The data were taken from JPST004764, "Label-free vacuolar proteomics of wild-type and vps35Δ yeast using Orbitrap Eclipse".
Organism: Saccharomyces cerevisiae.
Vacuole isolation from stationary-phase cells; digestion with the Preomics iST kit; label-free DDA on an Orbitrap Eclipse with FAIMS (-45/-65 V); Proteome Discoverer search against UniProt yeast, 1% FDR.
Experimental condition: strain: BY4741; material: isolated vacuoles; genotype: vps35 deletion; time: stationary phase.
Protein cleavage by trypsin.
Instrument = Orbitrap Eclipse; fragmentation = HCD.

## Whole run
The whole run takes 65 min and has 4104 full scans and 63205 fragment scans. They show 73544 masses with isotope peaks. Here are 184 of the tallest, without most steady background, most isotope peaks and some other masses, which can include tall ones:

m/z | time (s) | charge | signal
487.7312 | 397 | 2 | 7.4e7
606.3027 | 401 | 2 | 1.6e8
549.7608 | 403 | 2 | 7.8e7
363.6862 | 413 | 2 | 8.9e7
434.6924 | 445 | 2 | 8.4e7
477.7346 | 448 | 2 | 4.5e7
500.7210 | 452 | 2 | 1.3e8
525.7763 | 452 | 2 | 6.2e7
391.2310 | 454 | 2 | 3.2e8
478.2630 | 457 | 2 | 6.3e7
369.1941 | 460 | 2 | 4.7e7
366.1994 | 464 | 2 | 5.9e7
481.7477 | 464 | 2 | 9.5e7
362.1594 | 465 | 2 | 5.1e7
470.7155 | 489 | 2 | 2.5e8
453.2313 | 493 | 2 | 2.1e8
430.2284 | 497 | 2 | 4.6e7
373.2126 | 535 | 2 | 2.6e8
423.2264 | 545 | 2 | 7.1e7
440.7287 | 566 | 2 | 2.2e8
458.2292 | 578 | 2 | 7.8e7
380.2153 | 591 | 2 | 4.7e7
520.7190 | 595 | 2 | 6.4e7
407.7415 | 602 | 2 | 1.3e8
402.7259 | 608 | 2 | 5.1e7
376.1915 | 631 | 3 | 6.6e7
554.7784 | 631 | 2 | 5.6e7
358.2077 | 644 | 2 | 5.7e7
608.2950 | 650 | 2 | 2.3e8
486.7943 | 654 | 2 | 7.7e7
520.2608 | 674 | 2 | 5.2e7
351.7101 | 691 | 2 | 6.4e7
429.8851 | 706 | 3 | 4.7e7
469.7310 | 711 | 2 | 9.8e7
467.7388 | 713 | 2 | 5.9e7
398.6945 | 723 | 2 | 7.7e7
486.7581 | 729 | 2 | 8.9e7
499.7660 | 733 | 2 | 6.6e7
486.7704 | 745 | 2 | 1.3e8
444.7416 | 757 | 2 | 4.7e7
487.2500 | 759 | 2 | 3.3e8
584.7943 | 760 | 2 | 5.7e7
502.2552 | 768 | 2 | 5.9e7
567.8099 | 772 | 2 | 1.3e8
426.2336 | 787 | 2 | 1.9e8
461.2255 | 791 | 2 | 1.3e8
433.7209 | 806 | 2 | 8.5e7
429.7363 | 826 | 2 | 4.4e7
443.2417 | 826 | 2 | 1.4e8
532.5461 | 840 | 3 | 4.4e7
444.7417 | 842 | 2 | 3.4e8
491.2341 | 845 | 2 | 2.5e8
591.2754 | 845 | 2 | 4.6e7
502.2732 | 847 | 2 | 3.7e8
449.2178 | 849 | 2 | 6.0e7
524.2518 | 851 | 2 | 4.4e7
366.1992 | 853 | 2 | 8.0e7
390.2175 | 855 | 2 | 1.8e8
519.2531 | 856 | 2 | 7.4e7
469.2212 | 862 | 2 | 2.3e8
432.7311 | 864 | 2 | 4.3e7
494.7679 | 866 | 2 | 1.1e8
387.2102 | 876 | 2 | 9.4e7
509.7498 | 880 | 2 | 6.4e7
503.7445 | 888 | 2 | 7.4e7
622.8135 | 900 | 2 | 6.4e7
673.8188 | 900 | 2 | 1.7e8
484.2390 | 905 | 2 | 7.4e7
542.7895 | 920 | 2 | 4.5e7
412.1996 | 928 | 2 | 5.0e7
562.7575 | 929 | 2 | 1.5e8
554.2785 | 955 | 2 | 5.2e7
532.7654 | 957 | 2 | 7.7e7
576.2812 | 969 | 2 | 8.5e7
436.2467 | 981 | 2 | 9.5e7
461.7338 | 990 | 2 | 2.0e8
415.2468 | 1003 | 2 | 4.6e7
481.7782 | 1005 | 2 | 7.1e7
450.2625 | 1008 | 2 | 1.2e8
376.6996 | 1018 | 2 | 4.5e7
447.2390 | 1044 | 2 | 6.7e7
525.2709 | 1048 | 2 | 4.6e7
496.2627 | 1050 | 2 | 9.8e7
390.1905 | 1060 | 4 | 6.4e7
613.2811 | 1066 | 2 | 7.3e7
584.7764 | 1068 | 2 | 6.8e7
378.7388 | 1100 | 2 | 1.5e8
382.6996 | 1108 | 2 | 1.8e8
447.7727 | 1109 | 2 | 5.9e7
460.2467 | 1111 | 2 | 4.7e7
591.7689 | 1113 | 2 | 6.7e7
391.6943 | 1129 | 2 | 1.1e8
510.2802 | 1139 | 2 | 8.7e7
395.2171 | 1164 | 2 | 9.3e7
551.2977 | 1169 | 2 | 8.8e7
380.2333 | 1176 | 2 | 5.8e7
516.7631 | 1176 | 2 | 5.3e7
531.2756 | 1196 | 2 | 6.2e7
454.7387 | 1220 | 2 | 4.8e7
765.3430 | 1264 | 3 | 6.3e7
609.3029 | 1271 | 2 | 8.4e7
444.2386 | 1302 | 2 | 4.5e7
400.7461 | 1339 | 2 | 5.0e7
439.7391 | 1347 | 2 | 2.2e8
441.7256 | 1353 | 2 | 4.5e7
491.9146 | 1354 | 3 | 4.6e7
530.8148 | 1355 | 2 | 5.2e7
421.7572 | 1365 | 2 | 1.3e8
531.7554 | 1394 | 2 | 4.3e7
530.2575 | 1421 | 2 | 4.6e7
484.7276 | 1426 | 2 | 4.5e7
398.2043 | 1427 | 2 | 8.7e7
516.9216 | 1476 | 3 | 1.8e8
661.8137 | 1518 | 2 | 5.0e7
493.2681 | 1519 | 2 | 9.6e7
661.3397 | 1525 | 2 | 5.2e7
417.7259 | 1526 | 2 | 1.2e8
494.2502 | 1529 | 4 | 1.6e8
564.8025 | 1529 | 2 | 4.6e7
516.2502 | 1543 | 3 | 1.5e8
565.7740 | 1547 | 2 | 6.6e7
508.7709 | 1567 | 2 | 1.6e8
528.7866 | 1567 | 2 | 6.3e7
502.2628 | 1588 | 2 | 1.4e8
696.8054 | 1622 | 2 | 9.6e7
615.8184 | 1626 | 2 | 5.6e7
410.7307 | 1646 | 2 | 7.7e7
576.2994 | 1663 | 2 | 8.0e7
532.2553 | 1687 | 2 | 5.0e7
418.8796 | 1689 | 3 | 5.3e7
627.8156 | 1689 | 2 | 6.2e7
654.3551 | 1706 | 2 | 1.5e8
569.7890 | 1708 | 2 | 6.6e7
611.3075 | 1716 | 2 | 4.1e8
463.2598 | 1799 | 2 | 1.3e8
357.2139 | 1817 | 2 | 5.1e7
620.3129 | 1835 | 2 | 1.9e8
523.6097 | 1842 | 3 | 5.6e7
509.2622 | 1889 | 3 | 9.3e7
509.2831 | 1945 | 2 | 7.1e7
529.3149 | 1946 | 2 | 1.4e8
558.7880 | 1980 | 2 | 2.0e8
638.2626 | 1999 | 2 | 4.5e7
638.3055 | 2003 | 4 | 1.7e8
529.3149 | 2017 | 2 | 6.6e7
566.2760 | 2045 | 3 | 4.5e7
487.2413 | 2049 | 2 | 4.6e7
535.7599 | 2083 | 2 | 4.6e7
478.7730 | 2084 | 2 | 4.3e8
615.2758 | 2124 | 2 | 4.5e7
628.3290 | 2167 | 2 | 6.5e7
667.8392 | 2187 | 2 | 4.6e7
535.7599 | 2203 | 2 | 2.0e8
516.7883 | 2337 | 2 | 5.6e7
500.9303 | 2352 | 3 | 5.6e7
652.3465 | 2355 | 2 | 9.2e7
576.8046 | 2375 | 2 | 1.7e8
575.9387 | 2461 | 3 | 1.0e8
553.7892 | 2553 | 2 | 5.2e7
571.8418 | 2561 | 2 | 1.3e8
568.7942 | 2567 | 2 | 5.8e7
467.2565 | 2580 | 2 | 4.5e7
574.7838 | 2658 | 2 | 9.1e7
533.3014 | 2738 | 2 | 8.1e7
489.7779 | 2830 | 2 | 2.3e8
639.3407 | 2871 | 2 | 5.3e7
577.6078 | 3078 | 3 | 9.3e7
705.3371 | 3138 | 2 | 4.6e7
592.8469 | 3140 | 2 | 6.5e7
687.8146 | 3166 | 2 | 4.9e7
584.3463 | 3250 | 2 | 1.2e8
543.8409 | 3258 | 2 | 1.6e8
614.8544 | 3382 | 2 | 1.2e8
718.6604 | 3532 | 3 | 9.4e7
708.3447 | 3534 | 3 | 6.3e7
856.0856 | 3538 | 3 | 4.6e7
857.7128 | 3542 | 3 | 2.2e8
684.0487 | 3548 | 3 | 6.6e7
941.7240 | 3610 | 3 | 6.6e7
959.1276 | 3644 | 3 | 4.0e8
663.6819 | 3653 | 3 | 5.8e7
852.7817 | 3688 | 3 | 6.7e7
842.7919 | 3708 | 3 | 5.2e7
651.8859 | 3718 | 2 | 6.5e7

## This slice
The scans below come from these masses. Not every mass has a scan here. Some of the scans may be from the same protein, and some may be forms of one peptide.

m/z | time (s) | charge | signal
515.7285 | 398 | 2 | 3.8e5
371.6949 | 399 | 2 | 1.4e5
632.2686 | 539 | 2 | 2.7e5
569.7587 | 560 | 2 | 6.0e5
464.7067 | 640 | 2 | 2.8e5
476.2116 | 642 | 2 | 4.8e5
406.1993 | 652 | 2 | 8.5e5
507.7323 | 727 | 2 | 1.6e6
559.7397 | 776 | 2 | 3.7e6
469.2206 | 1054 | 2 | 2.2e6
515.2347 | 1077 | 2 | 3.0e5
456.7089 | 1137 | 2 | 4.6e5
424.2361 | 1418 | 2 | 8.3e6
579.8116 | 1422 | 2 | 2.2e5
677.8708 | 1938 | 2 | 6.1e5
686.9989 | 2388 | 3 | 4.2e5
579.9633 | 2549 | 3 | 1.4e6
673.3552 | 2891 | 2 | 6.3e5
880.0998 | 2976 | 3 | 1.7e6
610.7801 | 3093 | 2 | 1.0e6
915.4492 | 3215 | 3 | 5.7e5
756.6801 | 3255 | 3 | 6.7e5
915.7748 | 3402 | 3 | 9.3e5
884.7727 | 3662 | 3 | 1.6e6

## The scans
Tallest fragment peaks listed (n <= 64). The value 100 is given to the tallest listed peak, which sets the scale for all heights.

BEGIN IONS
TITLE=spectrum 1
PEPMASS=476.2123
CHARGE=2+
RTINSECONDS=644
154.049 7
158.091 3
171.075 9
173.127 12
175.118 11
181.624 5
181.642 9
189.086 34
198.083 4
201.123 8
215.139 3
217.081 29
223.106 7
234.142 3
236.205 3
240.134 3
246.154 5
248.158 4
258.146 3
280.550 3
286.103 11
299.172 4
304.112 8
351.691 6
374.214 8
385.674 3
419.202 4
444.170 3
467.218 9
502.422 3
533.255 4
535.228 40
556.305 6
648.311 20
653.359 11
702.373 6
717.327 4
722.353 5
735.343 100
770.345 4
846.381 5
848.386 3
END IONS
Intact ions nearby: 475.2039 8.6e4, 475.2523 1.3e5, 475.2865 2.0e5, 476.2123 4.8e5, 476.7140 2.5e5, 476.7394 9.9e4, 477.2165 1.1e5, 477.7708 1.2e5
Labelled peaks:
- y1 +R, 175.118
- y2 +A, 246.154
- y4 +C(+57.02)Q(+0.98), 535.228
- y5 +L, 648.311
- y6 +S, 735.343
- b2 +SE, 217.081
- b3 +S, 304.112
- y1-NH3, 158.091
- y6-H2O, 717.327
- y7-H2O, 846.381
- b3-H2O, 286.103
- a2, 189.086
- internal SL-CO, 173.127
- internal SL, 201.123
Matches:
- SESLC(+57.02)Q(+0.98)AR (99%)

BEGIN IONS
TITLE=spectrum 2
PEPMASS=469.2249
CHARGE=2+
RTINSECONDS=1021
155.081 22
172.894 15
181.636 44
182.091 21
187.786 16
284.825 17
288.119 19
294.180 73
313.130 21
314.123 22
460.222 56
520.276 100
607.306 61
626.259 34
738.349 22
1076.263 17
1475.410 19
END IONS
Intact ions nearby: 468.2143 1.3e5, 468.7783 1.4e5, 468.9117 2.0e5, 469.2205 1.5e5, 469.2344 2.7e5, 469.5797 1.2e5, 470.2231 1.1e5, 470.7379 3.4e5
Labelled peaks:
- y2 +FK, 294.180
- y4 +PE, 520.276
- y5 +S, 607.306
- y6 +M, 738.349
- b2-H2O, 182.091
- b3-H2O, 313.130
- b3-NH3, 314.123
- b6-H2O, 626.259
- precursor-H2O^2, 460.222
Matches:
- QAMSPEFK (99%)

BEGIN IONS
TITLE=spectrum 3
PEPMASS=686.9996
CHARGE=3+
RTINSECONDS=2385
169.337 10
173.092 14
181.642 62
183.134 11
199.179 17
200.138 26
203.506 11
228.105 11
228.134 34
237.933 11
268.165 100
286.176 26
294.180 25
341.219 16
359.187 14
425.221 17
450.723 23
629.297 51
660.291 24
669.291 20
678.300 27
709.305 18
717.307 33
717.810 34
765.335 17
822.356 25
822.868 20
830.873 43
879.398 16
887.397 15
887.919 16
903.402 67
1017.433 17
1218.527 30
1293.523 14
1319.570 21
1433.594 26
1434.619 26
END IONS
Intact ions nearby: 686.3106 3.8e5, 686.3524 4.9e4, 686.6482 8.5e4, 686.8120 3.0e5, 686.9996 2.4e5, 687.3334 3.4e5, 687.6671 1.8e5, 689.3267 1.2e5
Labelled peaks:
- y2 +FK, 294.180
- y3 +M, 425.221
- y5 +DE, 669.291
- y7 +PH, 903.402
- y10 +SNN, 1218.527
- y11 +T, 1319.570
- y11^2, 660.291
- y12^2 +N, 717.307
- y14^2 +NL, 830.873
- b2 +AT, 173.092
- b3 +L, 286.176
- y13-NH3^2, 765.335
- y14-NH3^2, 822.356
- b3-H2O, 268.165
- internal IN-CO, 200.138
- internal IN, 228.134
- internal LIN, 341.219
- y12^2 13C, 717.810
Matches:
- ATLINLNTSNNPHDEMFK (99%)

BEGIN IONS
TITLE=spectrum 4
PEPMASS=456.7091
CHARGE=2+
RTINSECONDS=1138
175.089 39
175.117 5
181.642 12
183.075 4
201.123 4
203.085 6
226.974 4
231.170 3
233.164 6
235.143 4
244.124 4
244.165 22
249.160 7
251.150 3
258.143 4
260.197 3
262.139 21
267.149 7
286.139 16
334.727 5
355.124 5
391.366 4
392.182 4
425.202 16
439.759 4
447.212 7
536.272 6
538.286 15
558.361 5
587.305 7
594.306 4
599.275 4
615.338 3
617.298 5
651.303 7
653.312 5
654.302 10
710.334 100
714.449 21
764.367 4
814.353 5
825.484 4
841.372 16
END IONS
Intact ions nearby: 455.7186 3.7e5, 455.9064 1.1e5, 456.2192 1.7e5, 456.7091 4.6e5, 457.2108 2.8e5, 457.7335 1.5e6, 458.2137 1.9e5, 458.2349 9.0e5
Labelled peaks:
- y2 +DK, 262.139
- y3 +Y, 425.202
- y4 +L, 538.286
- y5 +D, 653.312
- y6 +G, 710.334
- y7 +M, 841.372
- b2 +AM, 203.085
- a2, 175.089
- internal GDL, 286.139
- internal DLY, 392.182
Matches:
- AMGDLYDK (99%)

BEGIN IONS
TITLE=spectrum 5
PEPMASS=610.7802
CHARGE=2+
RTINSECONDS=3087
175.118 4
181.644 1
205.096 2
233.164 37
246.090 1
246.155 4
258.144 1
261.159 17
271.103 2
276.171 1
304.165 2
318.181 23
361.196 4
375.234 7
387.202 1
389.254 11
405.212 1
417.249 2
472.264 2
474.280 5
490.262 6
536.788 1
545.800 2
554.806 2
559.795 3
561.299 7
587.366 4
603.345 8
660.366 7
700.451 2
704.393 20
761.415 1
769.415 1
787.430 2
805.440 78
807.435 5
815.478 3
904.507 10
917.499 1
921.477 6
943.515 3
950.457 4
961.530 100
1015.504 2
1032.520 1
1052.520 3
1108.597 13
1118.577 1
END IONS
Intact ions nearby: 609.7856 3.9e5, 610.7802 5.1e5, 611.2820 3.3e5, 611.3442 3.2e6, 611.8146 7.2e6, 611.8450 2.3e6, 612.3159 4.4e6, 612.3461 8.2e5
Labelled peaks: no ion series assigned
Matches: no peptide assigned
Seems to contain ions of: LFGVTTLDSIR, 2+, precursor 611.34. Ions: y1 175.118, b2 261.159, b3 318.181, y3 375.234, b4 417.249, y4 490.262, y5 603.345, y6 704.393, y7 805.440, y8 904.507, y9 961.530, y10 1108.597

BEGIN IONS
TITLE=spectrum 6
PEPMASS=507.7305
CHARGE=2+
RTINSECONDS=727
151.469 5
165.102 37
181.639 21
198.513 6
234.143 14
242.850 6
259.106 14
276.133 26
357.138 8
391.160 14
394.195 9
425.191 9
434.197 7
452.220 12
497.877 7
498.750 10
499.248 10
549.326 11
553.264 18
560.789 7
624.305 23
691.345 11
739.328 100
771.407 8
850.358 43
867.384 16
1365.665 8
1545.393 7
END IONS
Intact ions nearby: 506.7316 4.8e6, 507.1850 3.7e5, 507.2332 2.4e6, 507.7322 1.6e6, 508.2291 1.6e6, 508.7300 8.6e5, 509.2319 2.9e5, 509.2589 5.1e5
Labelled peaks:
- y2 +SK, 234.143
- y4 +SM, 452.220
- y5 +T, 553.264
- y6 +A, 624.305
- y7 +D, 739.328
- y8 +Q, 867.384
- y8^2, 434.197
- b2 +FQ, 276.133
- b3 +D, 391.160
- y8-NH3, 850.358
- y8-H2O^2, 425.191
- b2-NH3, 259.106
Matches:
- FQDATSMSK (99%)

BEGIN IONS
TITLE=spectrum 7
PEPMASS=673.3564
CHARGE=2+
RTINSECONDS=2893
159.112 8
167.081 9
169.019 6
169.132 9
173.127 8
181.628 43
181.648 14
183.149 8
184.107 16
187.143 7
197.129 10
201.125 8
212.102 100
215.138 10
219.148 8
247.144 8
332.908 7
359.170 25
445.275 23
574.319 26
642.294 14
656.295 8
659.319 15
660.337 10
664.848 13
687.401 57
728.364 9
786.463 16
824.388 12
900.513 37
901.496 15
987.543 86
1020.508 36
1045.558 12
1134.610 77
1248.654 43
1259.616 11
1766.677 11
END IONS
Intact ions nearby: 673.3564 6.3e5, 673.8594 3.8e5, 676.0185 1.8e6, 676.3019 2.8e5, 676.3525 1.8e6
Labelled peaks:
- y4, 445.275
- y5 +E, 574.319
- y6 +I, 687.401
- y7 +V, 786.463
- y8 +N, 900.513
- y9 +S, 987.543
- y10 +F, 1134.610
- y11 +N, 1248.654
- b2 +PN, 212.102
- b3 +F, 359.170
- a2, 184.107
- precursor-NH3^2, 664.848
Matches:
- PNFSNVIENAIK (99%)

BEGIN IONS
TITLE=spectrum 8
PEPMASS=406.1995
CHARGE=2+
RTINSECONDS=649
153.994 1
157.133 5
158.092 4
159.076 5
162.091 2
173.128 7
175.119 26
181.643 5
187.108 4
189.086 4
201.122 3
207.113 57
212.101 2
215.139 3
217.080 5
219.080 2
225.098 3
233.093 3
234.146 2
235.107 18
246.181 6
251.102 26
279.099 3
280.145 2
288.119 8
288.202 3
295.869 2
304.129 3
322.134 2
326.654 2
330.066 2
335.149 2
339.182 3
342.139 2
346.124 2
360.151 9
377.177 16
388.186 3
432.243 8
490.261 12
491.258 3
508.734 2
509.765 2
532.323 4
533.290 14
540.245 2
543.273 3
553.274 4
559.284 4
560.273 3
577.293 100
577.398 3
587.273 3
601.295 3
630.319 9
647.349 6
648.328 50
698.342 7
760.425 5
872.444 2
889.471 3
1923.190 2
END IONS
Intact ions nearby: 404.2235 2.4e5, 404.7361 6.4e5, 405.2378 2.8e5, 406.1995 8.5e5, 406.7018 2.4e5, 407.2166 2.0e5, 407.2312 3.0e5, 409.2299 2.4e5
Labelled peaks:
- y1 +R, 175.119
- y3 +SD, 377.177
- y4 +L, 490.261
- y5 +S, 577.293
- y6 +A, 648.328
- b2 +YA, 235.107
- y1-NH3, 158.092
- y3-NH3, 360.151
- y5-H2O, 559.284
- y5-H2O^2, 280.145
- y6-H2O, 630.319
- b3-H2O, 304.129
- a2, 207.113
- internal AS, 159.076
- internal SL-CO, 173.128
- internal SL, 201.122
Matches:
- YASLSDR (99%)

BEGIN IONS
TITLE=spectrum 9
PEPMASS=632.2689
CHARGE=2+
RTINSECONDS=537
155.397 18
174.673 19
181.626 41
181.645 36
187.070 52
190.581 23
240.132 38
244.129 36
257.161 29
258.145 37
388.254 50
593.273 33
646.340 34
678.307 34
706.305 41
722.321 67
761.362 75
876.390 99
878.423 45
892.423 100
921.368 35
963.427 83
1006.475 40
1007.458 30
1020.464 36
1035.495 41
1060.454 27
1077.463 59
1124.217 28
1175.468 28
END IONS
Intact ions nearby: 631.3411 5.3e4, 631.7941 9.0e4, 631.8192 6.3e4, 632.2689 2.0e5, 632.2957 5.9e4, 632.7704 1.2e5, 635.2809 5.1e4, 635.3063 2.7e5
Labelled peaks:
- y3 +LQK, 388.254
- y5 +EE, 646.340
- y6 +D, 761.362
- y7 +D, 876.390
- y8 +S, 963.427
- y9 +N, 1077.463
- b2 +AD, 187.070
- y2-H2O, 257.161
- y2-NH3, 258.145
- y10-NH3, 1175.468
Matches:
- ADNSDDEELQK (99%)

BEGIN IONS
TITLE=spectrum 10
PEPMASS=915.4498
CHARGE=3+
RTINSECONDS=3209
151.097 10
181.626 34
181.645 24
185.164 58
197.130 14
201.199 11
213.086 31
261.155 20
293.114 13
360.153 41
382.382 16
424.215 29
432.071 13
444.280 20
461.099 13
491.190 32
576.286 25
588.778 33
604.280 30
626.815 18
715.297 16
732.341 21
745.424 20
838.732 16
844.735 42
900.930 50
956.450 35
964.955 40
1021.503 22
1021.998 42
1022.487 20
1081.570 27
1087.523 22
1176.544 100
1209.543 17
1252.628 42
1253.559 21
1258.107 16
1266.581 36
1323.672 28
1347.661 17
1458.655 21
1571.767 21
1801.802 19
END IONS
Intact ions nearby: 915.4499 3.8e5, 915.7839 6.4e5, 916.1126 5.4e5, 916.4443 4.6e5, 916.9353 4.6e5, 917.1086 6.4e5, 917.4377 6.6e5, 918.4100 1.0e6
Labelled peaks:
- y3 +GGK, 261.155
- y4 +Y, 424.215
- y11, 1081.570
- y13 +GN, 1252.628
- y13^2, 626.815
- y14 +A, 1323.672
- y16 +FT, 1571.767
- y19^2 +GGD, 900.930
- y20^2 +Q, 964.955
- y21^2 +L, 1021.503
- y25^2, 1266.581
- y25^3, 844.735
- y20-NH3^2, 956.450
- y24-NH3^2, 1209.543
- a2, 185.164
- internal PDF, 360.153
- internal PDFML, 604.280
- internal PDFMLQ, 732.341
- y21^2 13C, 1021.998
Matches:
- VIPDFMLQGGDFTAGNGTGGK(+57.02)SIYGGK (35%)

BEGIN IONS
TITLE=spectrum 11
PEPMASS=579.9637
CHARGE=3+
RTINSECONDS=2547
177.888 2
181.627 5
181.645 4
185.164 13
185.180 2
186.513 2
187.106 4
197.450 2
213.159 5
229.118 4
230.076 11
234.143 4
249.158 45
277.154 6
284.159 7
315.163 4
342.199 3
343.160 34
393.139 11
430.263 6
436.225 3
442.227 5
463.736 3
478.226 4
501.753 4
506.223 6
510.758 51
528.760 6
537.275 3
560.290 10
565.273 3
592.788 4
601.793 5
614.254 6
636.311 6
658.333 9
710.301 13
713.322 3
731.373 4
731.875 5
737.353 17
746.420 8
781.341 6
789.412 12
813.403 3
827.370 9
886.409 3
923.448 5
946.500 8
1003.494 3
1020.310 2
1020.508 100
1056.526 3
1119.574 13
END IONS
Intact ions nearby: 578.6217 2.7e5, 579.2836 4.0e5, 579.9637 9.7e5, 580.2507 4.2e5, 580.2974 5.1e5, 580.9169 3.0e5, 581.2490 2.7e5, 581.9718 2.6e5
Labelled peaks:
- y3 +NFR, 436.225
- y4 +E, 565.273
- y5 +A, 636.311
- y6 +T, 737.353
- y7 +K(+58.01), 923.448
- y8 +P, 1020.508
- y8^2, 510.758
- y9 +V, 1119.574
- y9^2, 560.290
- y12^2 +NDI, 731.373
- b2 +LY, 277.154
- b4 +ND, 506.223
- y8-NH3, 1003.494
- y8-H2O^2, 501.753
- a2, 249.158
- a4, 478.226
- internal IV-CO, 185.164
- internal IV, 213.159
- internal DI, 229.118
- internal ND, 230.076
- internal PK(+58.01), 284.159
- internal NDI, 343.160
- internal YND, 393.139
- internal NDIV, 442.227
- y12^2 13C, 731.875
Matches:
- LYNDIVPK(+58.01)TAENFR (75%)

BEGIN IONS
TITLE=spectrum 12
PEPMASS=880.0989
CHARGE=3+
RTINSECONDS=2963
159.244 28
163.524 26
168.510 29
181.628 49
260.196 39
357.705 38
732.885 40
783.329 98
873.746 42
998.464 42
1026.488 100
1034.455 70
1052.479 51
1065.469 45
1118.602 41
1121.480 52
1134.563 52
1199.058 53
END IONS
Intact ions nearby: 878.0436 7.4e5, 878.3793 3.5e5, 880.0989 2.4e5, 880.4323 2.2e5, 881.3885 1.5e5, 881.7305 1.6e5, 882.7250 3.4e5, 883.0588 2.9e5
Labelled peaks: no ion series assigned
Matches: no confident match

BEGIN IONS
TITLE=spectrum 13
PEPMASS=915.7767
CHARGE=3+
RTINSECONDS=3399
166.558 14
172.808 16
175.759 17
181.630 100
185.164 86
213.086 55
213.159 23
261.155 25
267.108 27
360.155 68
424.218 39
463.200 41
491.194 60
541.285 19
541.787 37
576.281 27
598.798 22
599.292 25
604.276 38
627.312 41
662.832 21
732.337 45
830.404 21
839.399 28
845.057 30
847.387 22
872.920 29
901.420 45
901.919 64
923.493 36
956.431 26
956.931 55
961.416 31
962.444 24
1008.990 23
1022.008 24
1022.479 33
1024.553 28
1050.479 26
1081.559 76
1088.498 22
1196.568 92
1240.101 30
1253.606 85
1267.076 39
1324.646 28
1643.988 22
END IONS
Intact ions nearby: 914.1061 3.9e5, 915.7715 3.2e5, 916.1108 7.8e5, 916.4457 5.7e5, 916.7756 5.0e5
Labelled peaks:
- y3 +GGK, 261.155
- y4 +Y, 424.218
- y11^2, 541.787
- y12 +N, 1196.568
- y12^2, 598.798
- y13 +G, 1253.606
- y13^2, 627.312
- y14 +A, 1324.646
- y14^2, 662.832
- y18^2, 872.920
- y19^2 +G, 901.420
- y21^2 +LQ, 1022.008
- y25^2, 1267.076
- y25^3, 845.057
- b2 +VI, 213.159
- y20-H2O^2, 956.431
- y20-NH3^2, 956.931
- a2, 185.164
- internal PDF, 360.155
- internal PDFM, 491.194
- internal PDFML, 604.276
- internal PDFMLQ, 732.337
- y19^2 13C, 901.919
Matches:
- VIPDFMLQGGDFTAGNGTGGK(+58.01)SIYGGK (30%)

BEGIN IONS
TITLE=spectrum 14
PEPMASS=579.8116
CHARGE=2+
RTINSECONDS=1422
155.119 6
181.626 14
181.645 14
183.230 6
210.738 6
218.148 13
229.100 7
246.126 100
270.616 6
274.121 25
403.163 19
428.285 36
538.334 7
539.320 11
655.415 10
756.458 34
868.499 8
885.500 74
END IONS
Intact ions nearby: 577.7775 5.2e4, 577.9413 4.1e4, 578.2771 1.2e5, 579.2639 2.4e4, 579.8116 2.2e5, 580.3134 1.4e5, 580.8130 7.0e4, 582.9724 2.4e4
Labelled peaks:
- y2 +AK, 218.148
- y4 +PI, 428.285
- y6 +VQ, 655.415
- y7 +T, 756.458
- y8 +E, 885.500
- b2 +C(+57.02)L, 274.121
- b3 +E, 403.163
- y5-NH3, 539.320
- a2, 246.126
Matches:
- C(+57.02)LETVQPIAK (99%)

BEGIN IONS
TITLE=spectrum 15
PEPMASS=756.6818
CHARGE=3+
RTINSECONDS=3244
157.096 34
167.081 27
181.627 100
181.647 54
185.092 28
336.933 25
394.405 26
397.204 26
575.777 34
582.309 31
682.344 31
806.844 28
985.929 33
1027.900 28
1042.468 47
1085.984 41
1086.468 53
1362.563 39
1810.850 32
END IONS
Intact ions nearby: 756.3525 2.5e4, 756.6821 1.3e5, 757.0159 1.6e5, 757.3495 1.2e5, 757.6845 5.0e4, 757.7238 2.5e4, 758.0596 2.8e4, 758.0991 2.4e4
Labelled peaks:
- y11, 1362.563
- y13^2 +HL, 806.844
- y17^2, 985.929
- y18^2 +L, 1042.468
- y19^2 +S, 1085.984
- b2 +PS, 185.092
- b8^2, 397.204
- b11^2 +LED, 575.777
- b2-H2O, 167.081
- a2, 157.096
Matches:
- PSLGGPFHLEDMYGNEFTEK (90%)

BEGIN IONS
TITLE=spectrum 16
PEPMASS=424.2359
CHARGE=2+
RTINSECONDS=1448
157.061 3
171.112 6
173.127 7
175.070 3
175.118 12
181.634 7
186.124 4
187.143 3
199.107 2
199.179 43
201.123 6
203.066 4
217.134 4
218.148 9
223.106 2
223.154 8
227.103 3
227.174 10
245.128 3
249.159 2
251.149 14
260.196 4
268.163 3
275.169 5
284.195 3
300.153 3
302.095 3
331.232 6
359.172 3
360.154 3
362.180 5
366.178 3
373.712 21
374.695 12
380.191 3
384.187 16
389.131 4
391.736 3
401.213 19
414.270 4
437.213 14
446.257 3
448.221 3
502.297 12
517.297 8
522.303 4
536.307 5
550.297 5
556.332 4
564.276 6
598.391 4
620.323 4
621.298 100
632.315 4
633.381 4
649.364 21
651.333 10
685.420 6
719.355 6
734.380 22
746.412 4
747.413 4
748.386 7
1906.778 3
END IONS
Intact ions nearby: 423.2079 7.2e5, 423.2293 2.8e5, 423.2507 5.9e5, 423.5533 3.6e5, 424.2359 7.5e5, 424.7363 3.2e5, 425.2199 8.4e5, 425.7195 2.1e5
Labelled peaks:
- y1 +R, 175.118
- y3 +PE, 401.213
- y4 +Y, 564.276
- y5 +G, 621.298
- y6 +L, 734.380
- b2 +LL, 227.174
- b3 +G, 284.195
- y3-NH3, 384.187
- a2, 199.179
- internal LG, 171.112
- internal PE, 227.103
Matches:
- LLGYPER (98%)
Further peaks fit a co-eluting peptide: TPFNIGAK, 2+, precursor 424.24. Ions: b2 199.107, y2 218.148, y3 275.169, y5 502.297, y6 649.364, y7 746.412

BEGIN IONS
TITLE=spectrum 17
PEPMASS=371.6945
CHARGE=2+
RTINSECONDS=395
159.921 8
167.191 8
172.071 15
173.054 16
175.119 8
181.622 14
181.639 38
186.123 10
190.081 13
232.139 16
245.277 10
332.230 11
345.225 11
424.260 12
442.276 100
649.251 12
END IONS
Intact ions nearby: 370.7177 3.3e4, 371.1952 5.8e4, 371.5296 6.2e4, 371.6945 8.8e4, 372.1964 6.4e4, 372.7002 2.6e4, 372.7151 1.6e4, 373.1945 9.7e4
Labelled peaks:
- y1 +R, 175.119
- y2 +G, 232.139
- y3 +I, 345.225
- y4 +P, 442.276
- b2 +DG, 173.054
Matches:
- DGQPIGR (99%)

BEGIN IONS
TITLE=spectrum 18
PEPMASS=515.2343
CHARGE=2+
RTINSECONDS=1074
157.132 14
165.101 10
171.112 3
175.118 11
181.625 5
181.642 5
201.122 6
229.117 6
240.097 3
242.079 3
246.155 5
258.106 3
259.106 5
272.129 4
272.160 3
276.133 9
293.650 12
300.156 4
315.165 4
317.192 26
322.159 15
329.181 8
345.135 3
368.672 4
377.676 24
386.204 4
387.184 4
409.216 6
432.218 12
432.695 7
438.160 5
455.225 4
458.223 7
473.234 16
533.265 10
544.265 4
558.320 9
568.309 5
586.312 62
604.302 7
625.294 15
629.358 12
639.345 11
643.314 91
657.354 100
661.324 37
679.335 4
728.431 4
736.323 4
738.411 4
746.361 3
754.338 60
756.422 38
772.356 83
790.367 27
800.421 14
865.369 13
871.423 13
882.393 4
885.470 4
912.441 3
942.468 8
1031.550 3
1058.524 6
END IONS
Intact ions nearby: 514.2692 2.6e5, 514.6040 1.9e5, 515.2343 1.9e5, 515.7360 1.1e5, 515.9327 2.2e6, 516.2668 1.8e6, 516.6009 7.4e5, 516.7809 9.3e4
Labelled peaks:
- y1 +R, 175.118
- y3 +SF, 409.216
- y5 +SE, 625.294
- y6 +E, 754.338
- y6^2, 377.676
- y7 +Q, 882.393
- b2 +FQ, 276.133
- y6-H2O, 736.323
- y6-H2O^2, 368.672
- y7-NH3, 865.369
- y7-H2O^2, 432.695
- b2-NH3, 259.106
Matches:
- FQESESFR (98%)

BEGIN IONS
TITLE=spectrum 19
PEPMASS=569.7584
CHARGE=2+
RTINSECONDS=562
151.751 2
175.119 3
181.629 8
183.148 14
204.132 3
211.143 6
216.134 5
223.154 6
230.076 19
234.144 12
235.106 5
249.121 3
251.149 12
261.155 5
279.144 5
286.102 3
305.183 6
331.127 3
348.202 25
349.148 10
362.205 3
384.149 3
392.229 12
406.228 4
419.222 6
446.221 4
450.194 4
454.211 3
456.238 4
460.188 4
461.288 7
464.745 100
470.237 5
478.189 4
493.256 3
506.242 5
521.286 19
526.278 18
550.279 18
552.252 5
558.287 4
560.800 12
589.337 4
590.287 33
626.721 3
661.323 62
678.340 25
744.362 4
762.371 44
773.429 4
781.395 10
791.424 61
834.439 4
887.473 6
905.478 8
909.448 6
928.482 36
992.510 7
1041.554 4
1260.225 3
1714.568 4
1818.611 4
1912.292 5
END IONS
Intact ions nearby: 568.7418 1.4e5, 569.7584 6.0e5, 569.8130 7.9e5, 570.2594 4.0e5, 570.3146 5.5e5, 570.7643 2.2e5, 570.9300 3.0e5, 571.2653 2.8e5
Labelled peaks:
- y2 +GK, 204.132
- y3 +G, 261.155
- y4 +T, 362.205
- y5 +G, 419.222
- y7 +GN, 590.287
- y8 +A, 661.323
- y9 +T, 762.371
- y10 +F, 909.448
- b3 +GGD, 230.076
- b5 +FT, 478.189
- y9-H2O, 744.362
- y10-H2O^2, 446.221
- b5-H2O, 460.188
- a5, 450.194
Matches:
- GGDFTAGNGTGGK (99%)

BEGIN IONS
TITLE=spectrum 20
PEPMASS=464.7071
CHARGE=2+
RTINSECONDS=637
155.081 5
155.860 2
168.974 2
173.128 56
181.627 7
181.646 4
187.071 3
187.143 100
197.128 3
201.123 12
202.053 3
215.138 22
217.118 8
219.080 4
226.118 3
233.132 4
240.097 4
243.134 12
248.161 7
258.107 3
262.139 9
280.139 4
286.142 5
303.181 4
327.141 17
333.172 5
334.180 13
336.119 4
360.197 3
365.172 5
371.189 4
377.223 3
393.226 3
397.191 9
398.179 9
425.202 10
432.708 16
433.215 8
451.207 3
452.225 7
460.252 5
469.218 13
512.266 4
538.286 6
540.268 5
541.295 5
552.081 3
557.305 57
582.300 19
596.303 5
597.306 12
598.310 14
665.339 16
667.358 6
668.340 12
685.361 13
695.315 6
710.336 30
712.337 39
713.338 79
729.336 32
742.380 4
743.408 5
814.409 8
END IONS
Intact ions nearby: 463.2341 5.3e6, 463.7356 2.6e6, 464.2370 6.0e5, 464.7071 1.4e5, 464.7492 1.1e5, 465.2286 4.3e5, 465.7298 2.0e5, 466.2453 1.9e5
Compared with scan 4, the neutral mass is about 16.00 Da heavier. Recurring here: that scan's y2, y3, y4 and y6. Moved by the same mass: that scan's b2 to 219.080.
Labelled peaks:
- y2 +DK, 262.139
- y3 +Y, 425.202
- y4 +L, 538.286
- y6 +GD, 710.336
- b2 +AM(+15.99), 219.080
- b2-CH4SO, 155.081
- precursor-CH4SO^2, 432.708
Matches:
- AM(+15.99)GDLYDK (90%)

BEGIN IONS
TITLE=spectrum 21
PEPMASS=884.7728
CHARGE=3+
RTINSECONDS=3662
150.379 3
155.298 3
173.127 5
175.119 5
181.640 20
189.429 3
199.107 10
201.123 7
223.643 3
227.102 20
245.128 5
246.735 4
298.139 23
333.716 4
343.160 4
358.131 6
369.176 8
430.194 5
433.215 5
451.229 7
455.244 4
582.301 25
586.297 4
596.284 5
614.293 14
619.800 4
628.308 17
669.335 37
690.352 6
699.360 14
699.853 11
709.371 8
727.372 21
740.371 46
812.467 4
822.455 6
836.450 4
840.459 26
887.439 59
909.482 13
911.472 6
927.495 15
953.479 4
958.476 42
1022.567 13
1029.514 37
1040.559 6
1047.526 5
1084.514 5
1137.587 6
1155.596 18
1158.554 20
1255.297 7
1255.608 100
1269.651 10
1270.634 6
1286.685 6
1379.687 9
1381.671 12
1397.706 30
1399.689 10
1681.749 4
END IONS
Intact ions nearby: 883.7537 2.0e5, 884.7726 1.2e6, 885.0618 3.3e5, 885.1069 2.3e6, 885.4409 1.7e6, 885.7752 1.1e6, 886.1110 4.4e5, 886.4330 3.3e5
Labelled peaks:
- y1 +R, 175.119
- y4 +PFY, 582.301
- y5 +S, 669.335
- y6 +A, 740.371
- y7 +F, 887.439
- y8 +A, 958.476
- y9 +A, 1029.514
- y10 +E, 1158.554
- y11 +P, 1255.608
- y11^2, 628.308
- b4, 451.229
- b5 +Y, 614.293
- b6 +L, 727.372
- b7 +L, 840.459
- b8 +S, 927.495
- b10 +LD, 1155.596
- b11 +N, 1269.651
- b12 +Q, 1397.706
- b12^2, 699.360
- y11-NH3^2, 619.800
- b4-H2O, 433.215
- b5-H2O, 596.284
- b6-H2O, 709.371
- b7-H2O, 822.455
- b8-H2O, 909.482
- b8-H2O^2, 455.244
- b9-H2O, 1022.567
- b10-H2O, 1137.587
- b12-H2O, 1379.687
- b12-H2O^2, 690.352
- a5, 586.297
- a7, 812.467
- internal LS-CO, 173.127
- internal PE-CO, 199.107
- internal LS, 201.123
- internal PE, 227.102
- internal PF, 245.128
- internal PEA, 298.139
- internal LDN, 343.160
- internal PEAA, 369.176
- internal SLDN, 430.194
Matches:
- ELAHYLLSLDNQPEAAFASPFYR (99%)

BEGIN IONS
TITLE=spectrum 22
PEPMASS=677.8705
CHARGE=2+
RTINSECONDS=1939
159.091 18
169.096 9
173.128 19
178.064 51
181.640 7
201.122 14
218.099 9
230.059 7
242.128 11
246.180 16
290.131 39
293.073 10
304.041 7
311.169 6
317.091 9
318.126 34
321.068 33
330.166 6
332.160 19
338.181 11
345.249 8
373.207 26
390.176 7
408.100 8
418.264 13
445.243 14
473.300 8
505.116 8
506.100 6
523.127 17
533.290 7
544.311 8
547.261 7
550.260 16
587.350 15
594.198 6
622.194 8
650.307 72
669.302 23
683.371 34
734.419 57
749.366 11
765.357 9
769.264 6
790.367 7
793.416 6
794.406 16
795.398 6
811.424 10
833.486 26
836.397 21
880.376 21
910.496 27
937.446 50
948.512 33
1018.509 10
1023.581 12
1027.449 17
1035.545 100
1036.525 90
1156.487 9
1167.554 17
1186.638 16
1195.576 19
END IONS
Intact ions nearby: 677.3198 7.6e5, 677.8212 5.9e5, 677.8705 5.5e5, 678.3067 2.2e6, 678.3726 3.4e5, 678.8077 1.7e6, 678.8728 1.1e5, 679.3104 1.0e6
Labelled peaks:
- y3 +PEK, 373.207
- y6 +PNV, 683.371
- y7 +Q, 811.424
- y8 +V, 910.496
- y9 +L, 1023.581
- y10 +Y, 1186.638
- b2 +AP, 169.096
- b3 +Y, 332.160
- b4 +L, 445.243
- b5 +V, 544.311
- y7-H2O, 793.416
- y7-NH3, 794.406
Matches:
- APYLVQPNVPEK (99%)
Further peaks fit a co-eluting peptide: WMVTSSEDGTIK, 2+, precursor 677.32. Ions: b2 318.126, y4 418.264, y5 533.290, y7 749.366, y8 836.397, y9 937.446, y11 1167.554

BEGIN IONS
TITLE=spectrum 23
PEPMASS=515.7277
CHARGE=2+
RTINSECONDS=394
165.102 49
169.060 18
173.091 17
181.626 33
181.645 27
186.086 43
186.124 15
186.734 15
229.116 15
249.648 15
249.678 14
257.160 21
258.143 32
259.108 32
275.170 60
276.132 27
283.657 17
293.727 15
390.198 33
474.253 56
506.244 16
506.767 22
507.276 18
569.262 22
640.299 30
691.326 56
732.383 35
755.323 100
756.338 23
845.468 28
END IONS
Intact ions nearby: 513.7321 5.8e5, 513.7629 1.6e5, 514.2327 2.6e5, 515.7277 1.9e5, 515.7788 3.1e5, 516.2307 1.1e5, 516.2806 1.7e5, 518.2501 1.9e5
Relative to scan 6, the neutral mass is about 15.99 Da heavier. Recurring here: scan 6's b2. Shifted by that mass: scan 6's y5 to 569.262, y6 to 640.299, y7 to 755.323.
Labelled peaks:
- y5, 569.262
- y6 +A, 640.299
- y7 +D, 755.323
- b2 +FQ, 276.132
- y7-CH4SO, 691.326
- b2-NH3, 259.108
Matches:
- FQDATSM(+15.99)SK (90%)

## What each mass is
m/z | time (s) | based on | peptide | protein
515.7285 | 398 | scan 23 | FQDATSM(+15.99)SK | TES1
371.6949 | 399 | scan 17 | DGQPIGR | CPR1
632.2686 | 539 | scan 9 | ADNSDDEELQK | HSE1
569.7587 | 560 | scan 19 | GGDFTAGNGTGGK | CPR1
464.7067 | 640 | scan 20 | AM(+15.99)GDLYDK | HSE1
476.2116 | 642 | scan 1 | SESLC(+57.02)Q(+0.98)AR | SHM1
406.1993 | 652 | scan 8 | YASLSDR | TES1
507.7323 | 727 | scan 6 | FQDATSMSK | TES1
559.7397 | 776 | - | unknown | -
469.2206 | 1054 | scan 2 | QAMSPEFK | SHM1
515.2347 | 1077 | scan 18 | FQESESFR | SKG6
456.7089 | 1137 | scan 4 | AMGDLYDK | HSE1
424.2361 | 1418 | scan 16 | LLGYPER | FRE6
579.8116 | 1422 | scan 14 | C(+57.02)LETVQPIAK | TFC7
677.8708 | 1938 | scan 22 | APYLVQPNVPEK | HSE1
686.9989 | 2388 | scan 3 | ATLINLNTSNNPHDEMFK | FRE6
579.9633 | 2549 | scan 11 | LYNDIVPK(+58.01)TAENFR (uncertain) | CPR1, if the peptide is right
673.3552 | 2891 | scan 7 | PNFSNVIENAIK | FRE6
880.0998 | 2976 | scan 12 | unknown | -
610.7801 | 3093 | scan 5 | unknown | -
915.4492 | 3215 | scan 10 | VIPDFMLQGGDFTAGNGTGGK(+57.02)SIYGGK (only a guess) | CPR1, if the peptide is right
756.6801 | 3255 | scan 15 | PSLGGPFHLEDMYGNEFTEK | SCO1
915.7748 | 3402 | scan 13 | VIPDFMLQGGDFTAGNGTGGK(+58.01)SIYGGK (only a guess) | CPR1, if the peptide is right
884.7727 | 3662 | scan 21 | ELAHYLLSLDNQPEAAFASPFYR | TFC7

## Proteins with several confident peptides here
- Scans 1 and 2: 2 peptides of Serine hydroxymethyltransferase, mitochondrial (SHM1, P37292). These scans cover residues 99-106 and 325-332 of its 490 residues.
- Scans 3, 7 and 16: 3 peptides of Ferric reductase transmembrane component 6 (FRE6, Q12473). These scans cover residues 444-461, 654-665 and 695-701 of its 712 residues.
- Scans 4, 9, 20 and 22: 3 peptides of Class E vacuolar protein-sorting machinery protein HSE1 (HSE1, P38753). These scans cover residues 129-136, 141-152 and 159-169 of its 452 residues.
- Scans 6, 8 and 23: 2 peptides of Peroxisomal acyl-coenzyme A thioester hydrolase 1 (TES1, P41903). These scans cover residues 164-179 of its 349 residues.
- Scans 14 and 21: 2 peptides of Transcription factor tau 55 kDa subunit (TFC7, Q12415). These scans cover residues 46-78 of its 435 residues.
- Scans 17 and 19: 2 peptides of Peptidyl-prolyl cis-trans isomerase (CPR1, P14832). These scans cover residues 11-17 and 62-74 of its 162 residues. Scans 10, 11 and 13 may belong here too.